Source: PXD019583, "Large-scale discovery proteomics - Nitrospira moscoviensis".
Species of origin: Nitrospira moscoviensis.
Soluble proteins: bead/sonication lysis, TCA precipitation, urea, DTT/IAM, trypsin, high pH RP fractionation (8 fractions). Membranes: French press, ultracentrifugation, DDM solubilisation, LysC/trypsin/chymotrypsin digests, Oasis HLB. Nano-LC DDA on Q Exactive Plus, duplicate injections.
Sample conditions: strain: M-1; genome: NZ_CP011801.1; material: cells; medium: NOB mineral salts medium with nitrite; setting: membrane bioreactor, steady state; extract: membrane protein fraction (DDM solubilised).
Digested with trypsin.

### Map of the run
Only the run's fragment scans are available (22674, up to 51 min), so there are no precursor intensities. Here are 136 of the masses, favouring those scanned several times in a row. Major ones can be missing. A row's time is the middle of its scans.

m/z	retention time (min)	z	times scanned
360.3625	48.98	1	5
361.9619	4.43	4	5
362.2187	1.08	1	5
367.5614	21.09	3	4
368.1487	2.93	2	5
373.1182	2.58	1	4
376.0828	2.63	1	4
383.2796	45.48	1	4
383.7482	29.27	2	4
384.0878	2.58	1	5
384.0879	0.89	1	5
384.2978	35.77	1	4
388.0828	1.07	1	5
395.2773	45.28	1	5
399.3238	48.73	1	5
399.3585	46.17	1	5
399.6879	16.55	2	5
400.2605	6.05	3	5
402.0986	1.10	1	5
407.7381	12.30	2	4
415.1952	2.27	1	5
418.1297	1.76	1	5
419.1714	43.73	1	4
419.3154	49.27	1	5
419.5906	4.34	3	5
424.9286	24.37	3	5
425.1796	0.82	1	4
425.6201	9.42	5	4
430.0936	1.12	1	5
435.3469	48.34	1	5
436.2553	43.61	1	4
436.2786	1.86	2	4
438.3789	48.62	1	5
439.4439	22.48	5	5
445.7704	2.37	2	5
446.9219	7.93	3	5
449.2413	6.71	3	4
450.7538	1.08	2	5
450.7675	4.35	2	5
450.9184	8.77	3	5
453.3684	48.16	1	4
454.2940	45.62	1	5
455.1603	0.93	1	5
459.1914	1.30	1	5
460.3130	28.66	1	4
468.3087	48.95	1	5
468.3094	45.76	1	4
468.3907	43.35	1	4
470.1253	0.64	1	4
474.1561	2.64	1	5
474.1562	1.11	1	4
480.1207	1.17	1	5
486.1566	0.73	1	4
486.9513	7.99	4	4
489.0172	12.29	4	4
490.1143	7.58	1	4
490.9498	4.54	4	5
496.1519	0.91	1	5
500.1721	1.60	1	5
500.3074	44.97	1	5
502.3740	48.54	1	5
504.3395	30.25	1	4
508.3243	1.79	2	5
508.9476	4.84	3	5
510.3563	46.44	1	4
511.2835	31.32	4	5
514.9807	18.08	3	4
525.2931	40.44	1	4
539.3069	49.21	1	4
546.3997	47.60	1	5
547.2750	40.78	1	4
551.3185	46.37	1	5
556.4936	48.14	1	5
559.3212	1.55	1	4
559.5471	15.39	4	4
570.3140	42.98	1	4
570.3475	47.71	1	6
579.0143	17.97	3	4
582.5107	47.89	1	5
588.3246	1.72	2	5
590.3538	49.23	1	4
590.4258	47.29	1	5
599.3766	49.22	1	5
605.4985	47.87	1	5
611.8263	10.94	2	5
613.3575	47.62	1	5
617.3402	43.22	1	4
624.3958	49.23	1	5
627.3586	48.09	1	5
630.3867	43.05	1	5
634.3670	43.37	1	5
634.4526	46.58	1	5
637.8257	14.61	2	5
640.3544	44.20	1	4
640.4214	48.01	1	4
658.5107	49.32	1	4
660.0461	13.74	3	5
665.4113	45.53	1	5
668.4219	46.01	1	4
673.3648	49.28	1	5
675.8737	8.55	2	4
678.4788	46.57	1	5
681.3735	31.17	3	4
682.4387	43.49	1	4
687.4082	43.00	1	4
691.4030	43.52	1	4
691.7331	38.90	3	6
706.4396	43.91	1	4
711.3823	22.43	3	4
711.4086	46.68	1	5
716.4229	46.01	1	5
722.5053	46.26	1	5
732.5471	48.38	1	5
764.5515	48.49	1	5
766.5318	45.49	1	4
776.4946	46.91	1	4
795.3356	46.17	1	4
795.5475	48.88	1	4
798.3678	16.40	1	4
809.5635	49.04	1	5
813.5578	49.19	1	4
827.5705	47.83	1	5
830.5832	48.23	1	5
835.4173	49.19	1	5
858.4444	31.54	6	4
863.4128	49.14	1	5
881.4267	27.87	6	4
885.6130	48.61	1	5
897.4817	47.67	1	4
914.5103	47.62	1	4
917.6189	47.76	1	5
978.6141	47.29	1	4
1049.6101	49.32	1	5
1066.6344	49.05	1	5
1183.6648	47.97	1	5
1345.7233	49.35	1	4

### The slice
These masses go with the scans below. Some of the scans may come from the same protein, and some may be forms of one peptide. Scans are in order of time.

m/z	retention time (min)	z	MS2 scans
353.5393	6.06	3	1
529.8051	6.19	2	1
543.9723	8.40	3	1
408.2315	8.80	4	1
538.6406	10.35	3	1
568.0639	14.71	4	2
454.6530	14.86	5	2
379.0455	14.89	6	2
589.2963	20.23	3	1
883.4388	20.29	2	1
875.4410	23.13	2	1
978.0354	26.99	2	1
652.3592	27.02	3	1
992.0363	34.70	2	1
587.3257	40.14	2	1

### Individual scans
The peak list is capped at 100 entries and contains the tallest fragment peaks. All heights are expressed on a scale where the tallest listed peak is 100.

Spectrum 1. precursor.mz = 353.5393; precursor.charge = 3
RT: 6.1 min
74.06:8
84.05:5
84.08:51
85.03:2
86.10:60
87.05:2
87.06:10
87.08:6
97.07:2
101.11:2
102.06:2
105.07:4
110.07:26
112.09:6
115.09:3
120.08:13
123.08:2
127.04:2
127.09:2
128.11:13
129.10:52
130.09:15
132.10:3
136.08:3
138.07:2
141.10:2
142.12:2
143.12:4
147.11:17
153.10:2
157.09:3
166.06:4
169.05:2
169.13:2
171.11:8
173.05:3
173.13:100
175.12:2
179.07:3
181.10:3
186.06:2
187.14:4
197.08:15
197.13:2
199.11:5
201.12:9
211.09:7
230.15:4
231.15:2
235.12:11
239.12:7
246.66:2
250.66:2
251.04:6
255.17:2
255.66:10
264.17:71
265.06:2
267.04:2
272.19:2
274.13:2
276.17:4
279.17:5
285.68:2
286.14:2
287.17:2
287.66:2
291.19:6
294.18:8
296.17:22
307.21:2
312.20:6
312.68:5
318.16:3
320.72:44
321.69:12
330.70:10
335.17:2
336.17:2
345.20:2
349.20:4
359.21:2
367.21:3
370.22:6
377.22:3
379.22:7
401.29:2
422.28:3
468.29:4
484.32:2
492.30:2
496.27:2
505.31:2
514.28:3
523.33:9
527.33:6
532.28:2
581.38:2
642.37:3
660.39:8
Top candidate: SITPHTKFK [0.99]
Fragment annotation: 173.13 is a2, 86.10 is Imm-L/I, 129.10 is y1-H2O, 84.08 is Imm-K-NH3, 110.07 is Imm-H, 147.11 is y1, 130.09 is y1-NH3, 120.08 is Imm-F, 321.69 is y5-H2O^2, 330.70 is y5^2, 523.33 is y4, 201.12 is b2, 294.18 is y2, 74.06 is y1^2, 660.39 is y5, 379.22 is y6^2, 370.22 is y6-H2O^2, 276.17 is y2-H2O, 349.20 is int. HTK-H2O, 514.28 is int. HTKF, 318.16 is int. TPH-H2O, 422.28 is y3, 377.22 is int. TKF, 367.21 is int. HTK, 101.11 is Imm-K, 336.17 is int. TPH, 359.21 is int. TKF-H2O, 505.31 is y4-H2O

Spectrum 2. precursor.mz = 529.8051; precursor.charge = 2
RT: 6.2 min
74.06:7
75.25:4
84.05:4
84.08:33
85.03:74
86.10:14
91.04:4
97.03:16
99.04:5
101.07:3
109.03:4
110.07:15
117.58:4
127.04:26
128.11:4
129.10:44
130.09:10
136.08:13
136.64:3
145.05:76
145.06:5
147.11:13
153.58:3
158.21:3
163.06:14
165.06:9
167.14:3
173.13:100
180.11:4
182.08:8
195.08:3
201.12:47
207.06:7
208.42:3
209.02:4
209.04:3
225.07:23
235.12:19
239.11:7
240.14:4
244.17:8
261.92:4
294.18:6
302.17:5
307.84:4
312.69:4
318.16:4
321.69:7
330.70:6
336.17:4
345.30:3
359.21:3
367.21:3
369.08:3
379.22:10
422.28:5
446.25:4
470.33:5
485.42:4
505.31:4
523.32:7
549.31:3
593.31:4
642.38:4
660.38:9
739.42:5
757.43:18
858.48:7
The same neutral mass as scan 1, in a different charge state and at about the same time. Recurring here: scan 1's b2, y1, y2, y3, y4, y5, y5^2 and y6^2.
Top candidate: SITPHTKFK [0.99]
Fragment annotation: 173.13 is a2, 201.12 is b2, 129.10 is y1-H2O, 84.08 is Imm-K-NH3, 757.43 is y6, 110.07 is Imm-H, 86.10 is Imm-L/I, 147.11 is y1, 130.09 is y1-NH3, 379.22 is y6^2, 660.38 is y5, 321.69 is y5-H2O^2, 74.06 is Imm-T, 858.48 is y7, 523.32 is y4, 294.18 is y2, 330.70 is y5^2, 302.17 is b3, 422.28 is y3, 739.42 is y6-H2O, 505.31 is y4-H2O, 642.38 is y5-H2O, 336.17 is int. TPH, 318.16 is int. TPH-H2O, 367.21 is int. HTK

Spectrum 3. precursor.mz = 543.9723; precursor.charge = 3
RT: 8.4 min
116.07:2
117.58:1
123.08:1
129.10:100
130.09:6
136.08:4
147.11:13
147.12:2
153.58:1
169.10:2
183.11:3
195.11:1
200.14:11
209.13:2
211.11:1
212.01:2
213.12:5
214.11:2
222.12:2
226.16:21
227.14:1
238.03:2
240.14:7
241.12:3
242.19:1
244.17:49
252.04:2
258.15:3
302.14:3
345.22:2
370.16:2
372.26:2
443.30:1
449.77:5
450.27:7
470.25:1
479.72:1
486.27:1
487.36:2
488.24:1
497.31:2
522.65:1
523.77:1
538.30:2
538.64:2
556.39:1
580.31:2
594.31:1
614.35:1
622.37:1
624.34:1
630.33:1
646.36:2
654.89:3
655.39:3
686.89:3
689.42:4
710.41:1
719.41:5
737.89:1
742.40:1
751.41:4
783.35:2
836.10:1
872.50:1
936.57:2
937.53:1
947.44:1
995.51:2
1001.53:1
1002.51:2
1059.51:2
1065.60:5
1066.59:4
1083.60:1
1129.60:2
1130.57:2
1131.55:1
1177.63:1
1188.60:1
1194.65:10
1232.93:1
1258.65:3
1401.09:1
Top candidate: KEEVERGM[+15.9949]VLAKPK [0.99]
Fragment annotation: 129.10 is y1-H2O, 244.17 is y2, 226.16 is y2-H2O, 147.11 is y1, 1194.65 is b11-CH4SO, 240.14 is b2-H2O, 130.09 is y1-NH3, 719.41 is y13-CH4SO^2, 751.41 is y13^2, 1258.65 is b11, 258.15 is b2, 655.39 is y12-CH4SO^2 13C, 241.12 is b2-NH3, 654.89 is y12-CH4SO^2, 686.89 is y12^2, 372.26 is y3, 370.16 is b3-NH3, 538.30 is prec-NH3^3, 622.37 is y11^2, 742.40 is b13^2, 488.24 is b8^2, 479.72 is b8-NH3^2, 227.14 is y2-NH3, 556.39 is y5, 594.31 is b10^2, 443.30 is y4

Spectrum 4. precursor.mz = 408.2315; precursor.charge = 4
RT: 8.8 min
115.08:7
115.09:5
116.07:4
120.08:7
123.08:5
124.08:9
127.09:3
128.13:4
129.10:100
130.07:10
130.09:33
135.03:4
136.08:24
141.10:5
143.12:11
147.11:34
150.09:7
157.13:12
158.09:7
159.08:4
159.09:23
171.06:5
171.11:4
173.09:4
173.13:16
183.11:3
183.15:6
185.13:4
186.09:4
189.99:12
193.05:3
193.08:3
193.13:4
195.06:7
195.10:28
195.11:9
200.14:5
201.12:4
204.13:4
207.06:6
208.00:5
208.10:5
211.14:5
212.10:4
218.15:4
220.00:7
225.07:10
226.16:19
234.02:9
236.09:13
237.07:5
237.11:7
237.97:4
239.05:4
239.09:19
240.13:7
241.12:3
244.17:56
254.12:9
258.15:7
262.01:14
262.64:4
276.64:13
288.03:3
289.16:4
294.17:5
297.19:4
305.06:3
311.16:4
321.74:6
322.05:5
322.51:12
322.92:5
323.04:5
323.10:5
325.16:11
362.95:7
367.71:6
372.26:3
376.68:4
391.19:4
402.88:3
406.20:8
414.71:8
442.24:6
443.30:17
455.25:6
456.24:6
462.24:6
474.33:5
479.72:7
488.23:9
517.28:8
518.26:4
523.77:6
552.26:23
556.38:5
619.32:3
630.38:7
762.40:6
The same neutral mass as scan 3, in a different charge state and at about the same time. Recurring here: that scan's b2, b8^2, y1, y2, y3, y4 and y5.
Top candidate: KEEVERGM[+15.9949]VLAKPK [0.99]
Fragment annotation: 129.10 is y1-H2O, 244.17 is y2, 147.11 is y1, 130.09 is y1-NH3, 226.16 is y2-H2O, 443.30 is y4, 488.23 is b8^2, 414.71 is b7^2, 406.20 is b7-NH3^2, 240.13 is b2-H2O, 479.72 is b8-NH3^2, 258.15 is b2, 442.24 is int. VERG, 556.38 is y5, 297.19 is int. AKP, 241.12 is b2-NH3, 372.26 is y3

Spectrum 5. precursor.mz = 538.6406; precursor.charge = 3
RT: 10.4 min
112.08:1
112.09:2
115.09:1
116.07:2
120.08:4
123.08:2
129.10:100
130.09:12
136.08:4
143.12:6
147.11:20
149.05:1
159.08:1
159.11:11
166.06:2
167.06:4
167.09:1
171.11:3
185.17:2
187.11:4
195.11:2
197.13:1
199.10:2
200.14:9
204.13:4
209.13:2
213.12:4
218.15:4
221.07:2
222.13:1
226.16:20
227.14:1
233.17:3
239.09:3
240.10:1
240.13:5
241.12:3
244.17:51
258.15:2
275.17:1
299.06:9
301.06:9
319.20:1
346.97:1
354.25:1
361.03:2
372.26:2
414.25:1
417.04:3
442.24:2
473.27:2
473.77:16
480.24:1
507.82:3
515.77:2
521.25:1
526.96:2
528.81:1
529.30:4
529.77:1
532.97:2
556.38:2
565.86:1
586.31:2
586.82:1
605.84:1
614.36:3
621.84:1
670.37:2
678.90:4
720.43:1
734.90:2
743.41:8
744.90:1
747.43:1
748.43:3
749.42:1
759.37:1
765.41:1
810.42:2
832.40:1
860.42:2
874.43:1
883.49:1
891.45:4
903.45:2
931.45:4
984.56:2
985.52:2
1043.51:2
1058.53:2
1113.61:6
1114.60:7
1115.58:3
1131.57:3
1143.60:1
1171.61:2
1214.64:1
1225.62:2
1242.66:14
Relative to scan 3, this peptide measures about 16.00 Da lighter. The peaks in common include scan 3's b2, y1, y2, y3 and y5. Shifted by that mass, divided by the ion's charge: that scan's b8^2 to 480.24, b10^2 to 586.31, b11 to 1242.66, y11^2 to 614.36, y12^2 to 678.90.
Top candidate: KEEVERGMVLAKPK [0.99]
Fragment annotation: 129.10 is y1-H2O, 244.17 is y2, 147.11 is y1, 226.16 is y2-H2O, 1242.66 is b11, 130.09 is y1-NH3, 743.41 is y13^2, 240.13 is b2-H2O, 678.90 is y12^2, 241.12 is b2-NH3, 614.36 is y11^2, 532.97 is prec-NH3^3, 1225.62 is b11-NH3, 258.15 is b2, 372.26 is y3, 586.31 is b10^2, 670.37 is y12-NH3^2, 1171.61 is b10, 556.38 is y5, 734.90 is y13-NH3^2, 1058.53 is b9, 810.42 is b7-H2O, 112.09 is Imm-R-NH3, 529.77 is b9^2, 354.25 is y3-H2O, 227.14 is y2-NH3, 621.84 is b11^2, 480.24 is b8^2, 521.25 is b9-NH3^2

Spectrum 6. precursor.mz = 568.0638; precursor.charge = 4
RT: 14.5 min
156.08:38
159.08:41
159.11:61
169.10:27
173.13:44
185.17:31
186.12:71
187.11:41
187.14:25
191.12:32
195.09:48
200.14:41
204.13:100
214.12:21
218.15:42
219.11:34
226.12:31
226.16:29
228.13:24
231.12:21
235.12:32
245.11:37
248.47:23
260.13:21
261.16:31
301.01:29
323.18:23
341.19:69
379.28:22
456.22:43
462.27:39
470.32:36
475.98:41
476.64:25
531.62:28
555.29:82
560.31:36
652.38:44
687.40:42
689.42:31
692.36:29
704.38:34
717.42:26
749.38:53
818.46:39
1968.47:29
Top candidate: FERKKPHVNIGTIGHVDHGK [0.90]
Fragment annotation: 204.13 is y2, 555.29 is y5, 186.12 is y2-H2O, 341.19 is y3, 749.38 is y7, 456.22 is y4, 187.11 is y2-NH3, 462.27 is b7^2, 560.31 is b9-NH3^2, 689.42 is b5, 692.36 is y6

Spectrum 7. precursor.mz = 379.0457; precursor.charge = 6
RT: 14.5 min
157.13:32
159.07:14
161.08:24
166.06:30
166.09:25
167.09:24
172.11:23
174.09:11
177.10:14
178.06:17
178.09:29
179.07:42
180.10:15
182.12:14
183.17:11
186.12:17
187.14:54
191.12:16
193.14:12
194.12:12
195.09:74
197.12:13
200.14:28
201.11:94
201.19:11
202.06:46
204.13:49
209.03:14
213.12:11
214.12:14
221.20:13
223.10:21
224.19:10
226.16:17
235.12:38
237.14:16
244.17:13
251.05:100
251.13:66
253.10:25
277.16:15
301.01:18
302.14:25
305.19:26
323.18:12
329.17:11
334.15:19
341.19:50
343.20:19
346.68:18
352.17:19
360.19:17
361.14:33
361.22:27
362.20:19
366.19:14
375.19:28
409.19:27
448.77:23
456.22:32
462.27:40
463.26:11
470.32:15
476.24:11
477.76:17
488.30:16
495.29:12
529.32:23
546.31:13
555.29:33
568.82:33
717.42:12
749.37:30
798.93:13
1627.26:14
Same neutral mass as scan 6, at another charge and at about the same time. Shared peaks include that scan's b7^2, y2, y3, y4, y5 and y7.
Top candidate: FERKKPHVNIGTIGHVDHGK [0.90]
Fragment annotation: 341.19 is y3, 204.13 is y2, 462.27 is b7^2, 568.82 is b9^2, 555.29 is y5, 456.22 is y4, 749.37 is y7, 375.19 is y7^2, 346.68 is y6^2, 186.12 is y2-H2O, 366.19 is y7-H2O^2

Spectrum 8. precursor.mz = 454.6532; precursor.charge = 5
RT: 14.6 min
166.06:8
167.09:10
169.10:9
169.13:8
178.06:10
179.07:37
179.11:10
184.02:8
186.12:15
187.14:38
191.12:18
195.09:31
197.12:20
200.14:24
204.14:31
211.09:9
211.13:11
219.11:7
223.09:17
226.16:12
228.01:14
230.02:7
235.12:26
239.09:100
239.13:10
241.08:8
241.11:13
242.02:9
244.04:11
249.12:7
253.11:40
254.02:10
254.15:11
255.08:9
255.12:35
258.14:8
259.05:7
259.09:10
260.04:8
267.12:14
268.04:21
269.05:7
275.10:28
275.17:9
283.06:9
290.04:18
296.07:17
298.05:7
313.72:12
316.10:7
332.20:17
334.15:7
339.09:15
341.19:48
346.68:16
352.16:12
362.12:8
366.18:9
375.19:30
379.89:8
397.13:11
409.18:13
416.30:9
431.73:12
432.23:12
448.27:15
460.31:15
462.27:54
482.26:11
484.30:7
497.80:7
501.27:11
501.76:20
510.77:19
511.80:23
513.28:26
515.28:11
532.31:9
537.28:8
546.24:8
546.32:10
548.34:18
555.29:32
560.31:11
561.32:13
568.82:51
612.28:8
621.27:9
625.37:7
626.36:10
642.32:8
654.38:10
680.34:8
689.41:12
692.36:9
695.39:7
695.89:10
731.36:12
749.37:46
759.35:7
The same neutral mass as scan 7, in a different charge state and at about the same time. The peaks in common include that scan's b7^2, b9^2, y2, y3, y5, y6^2, y7 and y7^2.
Top candidate: FERKKPHVNIGTIGHVDHGK [0.99]
Fragment annotation: 462.27 is b7^2, 568.82 is b9^2, 341.19 is y3, 749.37 is y7, 555.29 is y5, 204.14 is y2, 375.19 is y7^2, 511.80 is b8^2, 501.76 is y10-H2O^2, 510.77 is y10^2, 346.68 is y6^2, 186.12 is y2-H2O, 409.18 is int. GHVD, 561.32 is b4, 731.36 is y7-H2O, 689.41 is b5, 432.23 is y8^2 13C, 431.73 is y8^2, 352.16 is int. HVD, 560.31 is b9-NH3^2, 482.26 is y9^2, 695.89 is b12-NH3^2, 366.18 is y7-H2O^2, 537.28 is y5-H2O, 625.37 is b10^2, 695.39 is b12-H2O^2, 249.12 is a2

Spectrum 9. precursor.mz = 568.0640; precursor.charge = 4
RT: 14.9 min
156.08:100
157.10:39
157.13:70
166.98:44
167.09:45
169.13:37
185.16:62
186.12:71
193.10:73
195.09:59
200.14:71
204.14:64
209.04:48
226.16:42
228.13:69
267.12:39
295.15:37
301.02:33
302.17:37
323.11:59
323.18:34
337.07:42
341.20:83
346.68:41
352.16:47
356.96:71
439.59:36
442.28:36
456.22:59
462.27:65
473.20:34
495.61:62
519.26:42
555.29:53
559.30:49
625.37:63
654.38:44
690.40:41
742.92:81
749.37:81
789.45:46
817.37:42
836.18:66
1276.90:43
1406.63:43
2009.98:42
Same precursor as scan 6 and at about the same time. Recurring here: scan 6's b7^2, y2, y3, y4, y5 and y7.
Top candidate: FERKKPHVNIGTIGHVDHGK [0.90]
Fragment annotation: 341.20 is y3, 749.37 is y7, 186.12 is y2-H2O, 462.27 is b7^2, 204.14 is y2, 625.37 is b10^2, 456.22 is y4, 555.29 is y5, 352.16 is int. HVD, 789.45 is b14^2, 346.68 is y6^2, 323.18 is y3-H2O

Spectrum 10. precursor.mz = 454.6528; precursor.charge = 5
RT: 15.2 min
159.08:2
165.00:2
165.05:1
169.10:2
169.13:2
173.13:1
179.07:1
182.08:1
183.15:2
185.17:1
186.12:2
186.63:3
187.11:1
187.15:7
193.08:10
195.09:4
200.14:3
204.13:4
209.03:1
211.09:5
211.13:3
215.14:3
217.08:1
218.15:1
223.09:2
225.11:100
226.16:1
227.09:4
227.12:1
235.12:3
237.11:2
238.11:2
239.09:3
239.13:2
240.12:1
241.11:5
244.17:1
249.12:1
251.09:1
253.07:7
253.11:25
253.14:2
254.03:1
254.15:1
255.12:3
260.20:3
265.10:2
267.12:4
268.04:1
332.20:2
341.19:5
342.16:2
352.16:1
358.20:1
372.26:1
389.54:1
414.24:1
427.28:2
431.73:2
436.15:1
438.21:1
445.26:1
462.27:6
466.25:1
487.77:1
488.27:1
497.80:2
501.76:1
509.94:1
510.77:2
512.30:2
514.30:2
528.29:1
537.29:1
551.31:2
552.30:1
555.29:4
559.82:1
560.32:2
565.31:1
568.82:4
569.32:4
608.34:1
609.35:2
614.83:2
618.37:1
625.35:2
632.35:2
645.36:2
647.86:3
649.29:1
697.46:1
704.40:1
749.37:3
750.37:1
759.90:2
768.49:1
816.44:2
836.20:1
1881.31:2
The same neutral mass as scan 9, at another charge and at about the same time. The peaks in common include scan 9's b7^2, y2, y3, y5 and y7.
Top candidate: FERKKPHVNIGTIGHVDHGK [0.90]
Fragment annotation: 462.27 is b7^2, 341.19 is y3, 204.13 is y2, 569.32 is b9^2 13C, 555.29 is y5, 568.82 is b9^2, 749.37 is y7, 560.32 is b9-NH3^2, 510.77 is y10^2, 625.35 is b10^2, 431.73 is y8^2, 186.12 is y2-H2O, 645.36 is b11-NH3^2, 249.12 is a2, 187.11 is y2-NH3, 501.76 is y10-H2O^2, 559.82 is b9-H2O^2, 704.40 is b12^2, 438.21 is y4-H2O

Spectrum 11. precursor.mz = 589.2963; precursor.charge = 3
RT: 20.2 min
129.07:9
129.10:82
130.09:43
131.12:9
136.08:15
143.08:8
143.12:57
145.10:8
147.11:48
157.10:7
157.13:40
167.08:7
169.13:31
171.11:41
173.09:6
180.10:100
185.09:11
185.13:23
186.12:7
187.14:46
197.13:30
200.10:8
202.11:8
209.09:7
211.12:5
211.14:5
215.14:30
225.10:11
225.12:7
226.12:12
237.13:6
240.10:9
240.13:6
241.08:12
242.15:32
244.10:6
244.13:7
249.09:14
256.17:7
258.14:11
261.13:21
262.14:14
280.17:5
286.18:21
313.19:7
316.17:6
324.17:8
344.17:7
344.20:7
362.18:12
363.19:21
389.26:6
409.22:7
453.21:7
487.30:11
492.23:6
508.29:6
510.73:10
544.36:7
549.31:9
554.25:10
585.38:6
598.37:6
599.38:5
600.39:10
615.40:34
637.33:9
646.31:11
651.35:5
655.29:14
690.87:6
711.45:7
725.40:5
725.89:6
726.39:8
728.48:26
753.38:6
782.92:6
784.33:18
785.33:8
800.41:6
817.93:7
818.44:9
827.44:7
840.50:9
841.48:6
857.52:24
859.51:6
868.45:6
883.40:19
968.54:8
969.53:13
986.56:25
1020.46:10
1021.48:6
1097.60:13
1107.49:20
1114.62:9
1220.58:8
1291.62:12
Top candidate: IM[+15.9949]TIAISHVEYETDK [0.99]
Fragment annotation: 129.10 is y1-H2O, 147.11 is y1, 130.09 is y1-NH3, 197.13 is b2-CH4SO, 261.13 is b2, 363.19 is y3, 286.18 is int. TIA, 1107.49 is y9, 883.40 is y7, 784.33 is y6, 136.08 is Imm-Y, 655.29 is y5, 262.14 is y2, 362.18 is b3, 1291.62 is y11, 646.31 is y11^2, 1020.46 is y8, 554.25 is y9^2, 510.73 is y8^2, 324.17 is int. SHV, 1220.58 is y10, 453.21 is int. SHVE, 244.13 is y2-H2O, 344.17 is b3-H2O, 409.22 is int. AISH, 753.38 is y13^2, 173.09 is y3-H2O^2, 492.23 is y4

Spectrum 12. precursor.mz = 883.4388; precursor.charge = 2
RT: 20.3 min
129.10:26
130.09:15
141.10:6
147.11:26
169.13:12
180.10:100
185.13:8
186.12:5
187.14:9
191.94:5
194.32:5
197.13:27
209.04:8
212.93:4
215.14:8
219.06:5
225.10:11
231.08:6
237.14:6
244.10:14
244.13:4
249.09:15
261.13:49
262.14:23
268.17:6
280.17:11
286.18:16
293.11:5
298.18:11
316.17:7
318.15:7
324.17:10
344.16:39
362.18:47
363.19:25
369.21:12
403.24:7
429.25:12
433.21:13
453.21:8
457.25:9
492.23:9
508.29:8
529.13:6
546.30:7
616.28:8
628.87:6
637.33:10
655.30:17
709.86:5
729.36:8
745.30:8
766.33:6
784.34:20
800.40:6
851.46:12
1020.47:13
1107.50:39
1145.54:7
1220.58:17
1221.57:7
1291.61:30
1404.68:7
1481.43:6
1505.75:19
The same neutral mass as scan 11, in a different charge state and at about the same time. Recurring here: that scan's y3, y4, y5, y6, y8, y9, y10 and y11.
Top candidate: IM[+15.9949]TIAISHVEYETDK [0.99]
Fragment annotation: 261.13 is b2, 362.18 is b3, 344.16 is b3-H2O, 1107.50 is y9, 1291.61 is y11, 197.13 is b2-CH4SO, 129.10 is y1-H2O, 147.11 is y1, 363.19 is y3, 262.14 is y2, 784.34 is y6, 1505.75 is y13, 655.30 is y5, 1220.58 is y10, 286.18 is int. TIA, 130.09 is y1-NH3, 249.09 is int. M[+15.9949]T, 1020.47 is y8, 433.21 is y7-H2O^2, 298.18 is b3-CH4SO, 225.10 is int. SH, 324.17 is int. SHV, 187.14 is int. TI-CO, 457.25 is b4-H2O, 492.23 is y4, 453.21 is int. SHVE, 215.14 is int. TI, 185.13 is int. IA, 546.30 is b5, 1404.68 is y12, 231.08 is int. M[+15.9949]T-H2O, 766.33 is y6-H2O, 268.17 is int. TIA-H2O, 237.14 is int. HV, 293.11 is int. EY, 244.13 is y2-H2O

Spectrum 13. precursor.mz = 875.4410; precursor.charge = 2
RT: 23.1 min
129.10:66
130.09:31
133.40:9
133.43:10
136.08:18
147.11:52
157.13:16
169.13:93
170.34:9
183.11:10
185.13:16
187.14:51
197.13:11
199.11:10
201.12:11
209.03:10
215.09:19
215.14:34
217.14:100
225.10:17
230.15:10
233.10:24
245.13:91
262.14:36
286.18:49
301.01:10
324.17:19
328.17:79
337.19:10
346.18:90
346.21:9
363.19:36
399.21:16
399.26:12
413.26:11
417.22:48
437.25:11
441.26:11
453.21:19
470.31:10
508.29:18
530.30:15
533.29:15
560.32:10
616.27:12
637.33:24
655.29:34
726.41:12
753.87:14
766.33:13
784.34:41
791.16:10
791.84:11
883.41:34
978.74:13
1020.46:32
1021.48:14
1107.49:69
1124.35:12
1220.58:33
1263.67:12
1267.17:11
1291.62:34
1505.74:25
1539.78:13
Against scan 12, this peptide measures about 16.00 Da lighter. Shared peaks include that scan's y3, y5, y6, y8, y9, y10, y11 and y13. Shifted by that mass: that scan's b2 to 245.13, b3 to 346.18, b5 to 530.30.
Top candidate: IMTIAISHVEYETDK [0.99]
Fragment annotation: 217.14 is a2, 245.13 is b2, 346.18 is b3, 328.17 is b3-H2O, 1107.49 is y9, 129.10 is y1-H2O, 147.11 is y1, 187.14 is int. TI-CO, 286.18 is int. TIA, 417.22 is int. MTIA, 784.34 is y6, 262.14 is y2, 363.19 is y3, 1291.62 is y11, 883.41 is y7, 215.14 is int. TI, 655.29 is y5, 1220.58 is y10, 1020.46 is y8, 130.09 is y1-NH3, 1505.74 is y13, 233.10 is int. MT, 453.21 is int. SHVE, 215.09 is int. MT-H2O, 324.17 is int. SHV, 136.08 is Imm-Y, 225.10 is int. SH, 157.13 is int. IA-CO, 185.13 is int. IA, 530.30 is b5, 766.33 is y6-H2O, 399.26 is int. TIAI, 441.26 is b4-H2O, 197.13 is int. TI-H2O, 201.12 is int. IS, 183.11 is int. IS-H2O

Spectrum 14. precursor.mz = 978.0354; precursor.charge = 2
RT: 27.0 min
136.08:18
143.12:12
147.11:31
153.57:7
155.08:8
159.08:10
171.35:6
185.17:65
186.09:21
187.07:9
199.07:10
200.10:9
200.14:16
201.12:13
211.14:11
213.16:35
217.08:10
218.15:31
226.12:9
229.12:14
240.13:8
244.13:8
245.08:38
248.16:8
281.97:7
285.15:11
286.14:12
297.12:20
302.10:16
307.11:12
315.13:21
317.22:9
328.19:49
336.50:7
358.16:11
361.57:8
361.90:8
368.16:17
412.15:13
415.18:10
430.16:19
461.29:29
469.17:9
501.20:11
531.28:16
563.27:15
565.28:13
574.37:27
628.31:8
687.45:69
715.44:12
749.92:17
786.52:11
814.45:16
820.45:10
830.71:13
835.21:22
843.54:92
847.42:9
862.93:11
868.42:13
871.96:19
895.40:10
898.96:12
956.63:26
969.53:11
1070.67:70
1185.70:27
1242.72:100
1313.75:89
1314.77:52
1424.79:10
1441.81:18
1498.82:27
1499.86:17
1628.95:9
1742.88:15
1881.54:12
Top candidate: VLDEGQAGDNIGVLLRGTK [0.99]
Fragment annotation: 1242.72 is y12, 843.54 is y8, 1313.75 is y13, 1070.67 is y10, 687.45 is y6, 185.17 is a2, 328.19 is b3, 245.08 is int. DE, 213.16 is b2, 147.11 is y1, 461.29 is y4, 1498.82 is y15, 574.37 is y5, 1185.70 is y11, 956.63 is y9, 186.09 is int. GQ, 315.13 is int. EGQ, 297.12 is int. EGQ-H2O, 871.96 is y17^2, 430.16 is int. DEGQ, 1441.81 is y14, 749.92 is y15^2, 814.45 is y16^2, 302.10 is int. DEG, 1742.88 is y17, 229.12 is int. LD, 201.12 is int. LD-CO, 358.16 is int. LDE, 285.15 is int. NIG, 786.52 is y7, 969.53 is prec-NH3^2, 159.08 is int. GT, 217.08 is int. DE-CO, 415.18 is int. LDEG, 1424.79 is y14-NH3, 200.10 is int. QA, 187.07 is int. EG, 248.16 is y2

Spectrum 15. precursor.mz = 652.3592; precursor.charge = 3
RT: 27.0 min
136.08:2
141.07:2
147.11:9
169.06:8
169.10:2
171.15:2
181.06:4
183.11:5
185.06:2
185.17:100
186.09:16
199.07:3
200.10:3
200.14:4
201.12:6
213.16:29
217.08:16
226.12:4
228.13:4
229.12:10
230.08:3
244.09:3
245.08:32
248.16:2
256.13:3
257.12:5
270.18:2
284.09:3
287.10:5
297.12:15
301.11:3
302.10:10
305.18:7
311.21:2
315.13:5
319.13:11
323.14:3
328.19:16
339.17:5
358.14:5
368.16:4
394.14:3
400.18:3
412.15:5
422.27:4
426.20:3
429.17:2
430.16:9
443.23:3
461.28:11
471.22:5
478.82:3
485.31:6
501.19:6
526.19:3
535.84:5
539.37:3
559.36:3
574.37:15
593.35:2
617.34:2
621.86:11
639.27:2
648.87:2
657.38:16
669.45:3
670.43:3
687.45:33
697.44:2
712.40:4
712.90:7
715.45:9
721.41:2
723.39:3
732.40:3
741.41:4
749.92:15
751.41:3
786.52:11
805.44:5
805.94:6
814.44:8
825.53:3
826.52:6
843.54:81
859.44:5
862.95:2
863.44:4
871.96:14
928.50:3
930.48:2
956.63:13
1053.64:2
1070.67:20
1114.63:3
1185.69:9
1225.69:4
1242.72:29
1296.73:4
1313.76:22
Same neutral mass as scan 14, at another charge and at about the same time. Recurring here: that scan's y9, y10, y11, y12, y13, y15^2, y16^2 and y17^2.
Top candidate: VLDEGQAGDNIGVLLRGTK [0.99]
Fragment annotation: 185.17 is a2, 843.54 is y8, 687.45 is y6, 245.08 is int. DE, 1242.72 is y12, 213.16 is b2, 1313.76 is y13, 1070.67 is y10, 186.09 is int. GQ, 657.38 is y13^2, 328.19 is b3, 217.08 is int. DE-CO, 297.12 is int. EGQ-H2O, 574.37 is y5, 749.92 is y15^2, 871.96 is y17^2, 956.63 is y9, 621.86 is y12^2, 461.28 is y4, 786.52 is y7, 229.12 is int. LD, 302.10 is int. DEG, 1185.69 is y11, 430.16 is int. DEGQ, 147.11 is y1, 814.44 is y16^2, 305.18 is y3, 712.90 is y14-NH3^2, 201.12 is int. LD-CO, 826.52 is y8-NH3, 805.94 is y16-NH3^2, 805.44 is y16-H2O^2, 358.14 is int. AGDN, 287.10 is int. GDN, 315.13 is int. EGQ, 257.12 is int. GQA, 535.84 is y10^2, 863.44 is y17-NH3^2, 712.40 is y14-H2O^2, 228.13 is int. NI, 1296.73 is y13-NH3, 1225.69 is y12-NH3, 422.27 is y8^2, 741.41 is y15-NH3^2, 200.14 is int. NI-CO, 928.50 is y18^2, 230.08 is int. DN, 825.53 is y8-H2O, 200.10 is int. QA, 244.09 is int. AGD, 284.09 is int. DEG-H2O, 669.45 is y6-H2O, 478.82 is y9^2, 400.18 is int. GDNI, 593.35 is y11^2, 648.87 is y13-NH3^2, 862.95 is y17-H2O^2, 721.41 is y14^2, 248.16 is y2, 270.18 is int. IGV, 1053.64 is y10-NH3

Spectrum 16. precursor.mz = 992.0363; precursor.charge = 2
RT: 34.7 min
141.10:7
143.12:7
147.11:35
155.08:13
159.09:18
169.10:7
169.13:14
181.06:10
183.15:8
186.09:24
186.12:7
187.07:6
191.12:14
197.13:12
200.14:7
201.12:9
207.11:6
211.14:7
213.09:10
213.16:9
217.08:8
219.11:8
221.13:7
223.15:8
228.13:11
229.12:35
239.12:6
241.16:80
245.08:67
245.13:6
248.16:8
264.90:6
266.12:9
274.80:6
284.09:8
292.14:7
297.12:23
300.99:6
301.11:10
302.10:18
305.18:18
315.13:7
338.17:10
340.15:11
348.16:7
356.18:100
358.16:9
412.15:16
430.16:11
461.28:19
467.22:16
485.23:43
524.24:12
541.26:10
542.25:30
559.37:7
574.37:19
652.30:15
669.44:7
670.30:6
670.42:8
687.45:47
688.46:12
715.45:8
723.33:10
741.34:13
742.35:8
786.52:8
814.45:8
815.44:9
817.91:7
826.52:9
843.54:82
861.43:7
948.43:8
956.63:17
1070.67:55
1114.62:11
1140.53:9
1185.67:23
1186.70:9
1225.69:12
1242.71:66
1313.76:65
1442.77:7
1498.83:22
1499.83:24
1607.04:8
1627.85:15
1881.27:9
Compared with scan 14, the neutral mass is about 28.00 Da heavier. Shared peaks include scan 14's y7, y8, y9, y10, y12, y13, y15 and y16^2. Moved by the same mass: scan 14's b2 to 241.16, b3 to 356.18.
Top candidate: [+27.9949]-VLDEGQAGDNIGVLLRGTK [0.85]
Fragment annotation: 356.18 is b3, 843.54 is y8, 241.16 is b2, 245.08 is int. DE, 1242.71 is y12, 1313.76 is y13, 1070.67 is y10, 687.45 is y6, 485.23 is b4, 147.11 is y1, 229.12 is int. LD, 542.25 is b5, 1499.83 is y15 13C, 186.09 is int. GQ, 297.12 is int. EGQ-H2O, 1498.83 is y15, 574.37 is y5, 461.28 is y4, 305.18 is y3, 302.10 is int. DEG, 956.63 is y9, 467.22 is b4-H2O, 652.30 is b6-H2O, 741.34 is b7, 1225.69 is y12-NH3, 524.24 is b5-H2O, 340.15 is int. LDE-H2O, 228.13 is int. NI, 430.16 is int. DEGQ, 723.33 is b7-H2O, 338.17 is b3-H2O, 358.16 is int. LDE, 201.12 is int. LD-CO, 213.16 is a2, 1140.53 is b11, 826.52 is y8-NH3, 786.52 is y7, 284.09 is int. DEG-H2O, 217.08 is int. DE-CO, 814.45 is y16^2, 223.15 is b2-H2O, 670.42 is y6-NH3, 248.16 is y2, 200.14 is int. NI-CO, 669.44 is y6-H2O, 315.13 is int. EGQ, 670.30 is b6, 187.07 is int. EG

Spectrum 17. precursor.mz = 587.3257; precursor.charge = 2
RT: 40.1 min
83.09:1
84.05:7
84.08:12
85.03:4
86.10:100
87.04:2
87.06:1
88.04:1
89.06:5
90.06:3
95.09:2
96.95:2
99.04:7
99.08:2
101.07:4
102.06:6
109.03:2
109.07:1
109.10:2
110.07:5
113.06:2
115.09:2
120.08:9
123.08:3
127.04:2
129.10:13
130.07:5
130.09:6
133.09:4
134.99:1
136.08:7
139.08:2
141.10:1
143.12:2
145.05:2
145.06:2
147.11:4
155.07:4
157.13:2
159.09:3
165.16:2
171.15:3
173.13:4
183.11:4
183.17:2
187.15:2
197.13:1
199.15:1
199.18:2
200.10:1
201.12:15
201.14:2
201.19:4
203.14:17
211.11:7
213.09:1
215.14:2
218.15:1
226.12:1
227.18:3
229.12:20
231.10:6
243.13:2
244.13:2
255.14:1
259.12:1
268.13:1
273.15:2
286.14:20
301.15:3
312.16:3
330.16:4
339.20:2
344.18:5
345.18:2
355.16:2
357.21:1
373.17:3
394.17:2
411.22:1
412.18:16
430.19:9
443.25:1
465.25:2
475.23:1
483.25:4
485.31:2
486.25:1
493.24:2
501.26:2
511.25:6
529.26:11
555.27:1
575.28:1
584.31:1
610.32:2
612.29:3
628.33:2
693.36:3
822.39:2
Top candidate: [+27.9949]-TVGSGVVTEILA [0.85]
Fragment annotation: 86.10 is Imm-L/I, 286.14 is b3, 229.12 is b2, 203.14 is y2, 412.18 is b5-H2O, 201.12 is a2, 529.26 is b6, 430.19 is b5, 211.11 is b2-H2O, 84.05 is Imm-E-H2O, 102.06 is a1, 231.10 is int. TE, 344.18 is int. TEI, 330.16 is int. VTE, 373.17 is b4, 90.06 is y1, 227.18 is int. IL, 171.15 is int. VV-CO, 301.15 is int. VGSG, 312.16 is int. VTE-H2O, 145.06 is int. GS, 199.18 is int. IL-CO, 355.16 is b4-H2O, 628.33 is b7, 244.13 is int. VGS, 610.32 is b7-H2O, 215.14 is int. EI-CO, 243.13 is int. EI, 501.26 is a6, 268.13 is b3-H2O, 357.21 is int. GVVT, 226.12 is int. VGS-H2O, 443.25 is int. VTEI, 199.15 is int. VV, 213.09 is int. TE-H2O

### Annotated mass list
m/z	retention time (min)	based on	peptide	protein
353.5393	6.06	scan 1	SITPHTKFK	tufB
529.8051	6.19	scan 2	SITPHTKFK	tufB
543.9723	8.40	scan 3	KEEVERGM[+15.9949]VLAKPK	tufB
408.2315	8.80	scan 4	KEEVERGM[+15.9949]VLAKPK	tufB
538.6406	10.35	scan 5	KEEVERGMVLAKPK	tufB
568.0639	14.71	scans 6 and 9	FERKKPHVNIGTIGHVDHGK	tufB
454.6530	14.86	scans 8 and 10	FERKKPHVNIGTIGHVDHGK	tufB
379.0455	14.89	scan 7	FERKKPHVNIGTIGHVDHGK	tufB
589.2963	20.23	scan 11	IM[+15.9949]TIAISHVEYETDK	tufB
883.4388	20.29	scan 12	IM[+15.9949]TIAISHVEYETDK	tufB
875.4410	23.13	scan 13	IMTIAISHVEYETDK	tufB
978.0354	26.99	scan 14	VLDEGQAGDNIGVLLRGTK	tufB
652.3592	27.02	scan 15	VLDEGQAGDNIGVLLRGTK	tufB
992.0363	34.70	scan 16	[+27.9949]-VLDEGQAGDNIGVLLRGTK	tufB
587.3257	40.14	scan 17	[+27.9949]-TVGSGVVTEILA	tufB

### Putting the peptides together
- Scans 1, 2, 3, 4, 5, 6, 7, 8, 9, 10, 11, 12, 13, 14, 15, 16 and 17: 6 peptides of Elongation factor Tu (tufB, A0A0K2G9S8). These scans cover residues 6-25, 65-79, 272-313 and 390-401 of its 401 residues.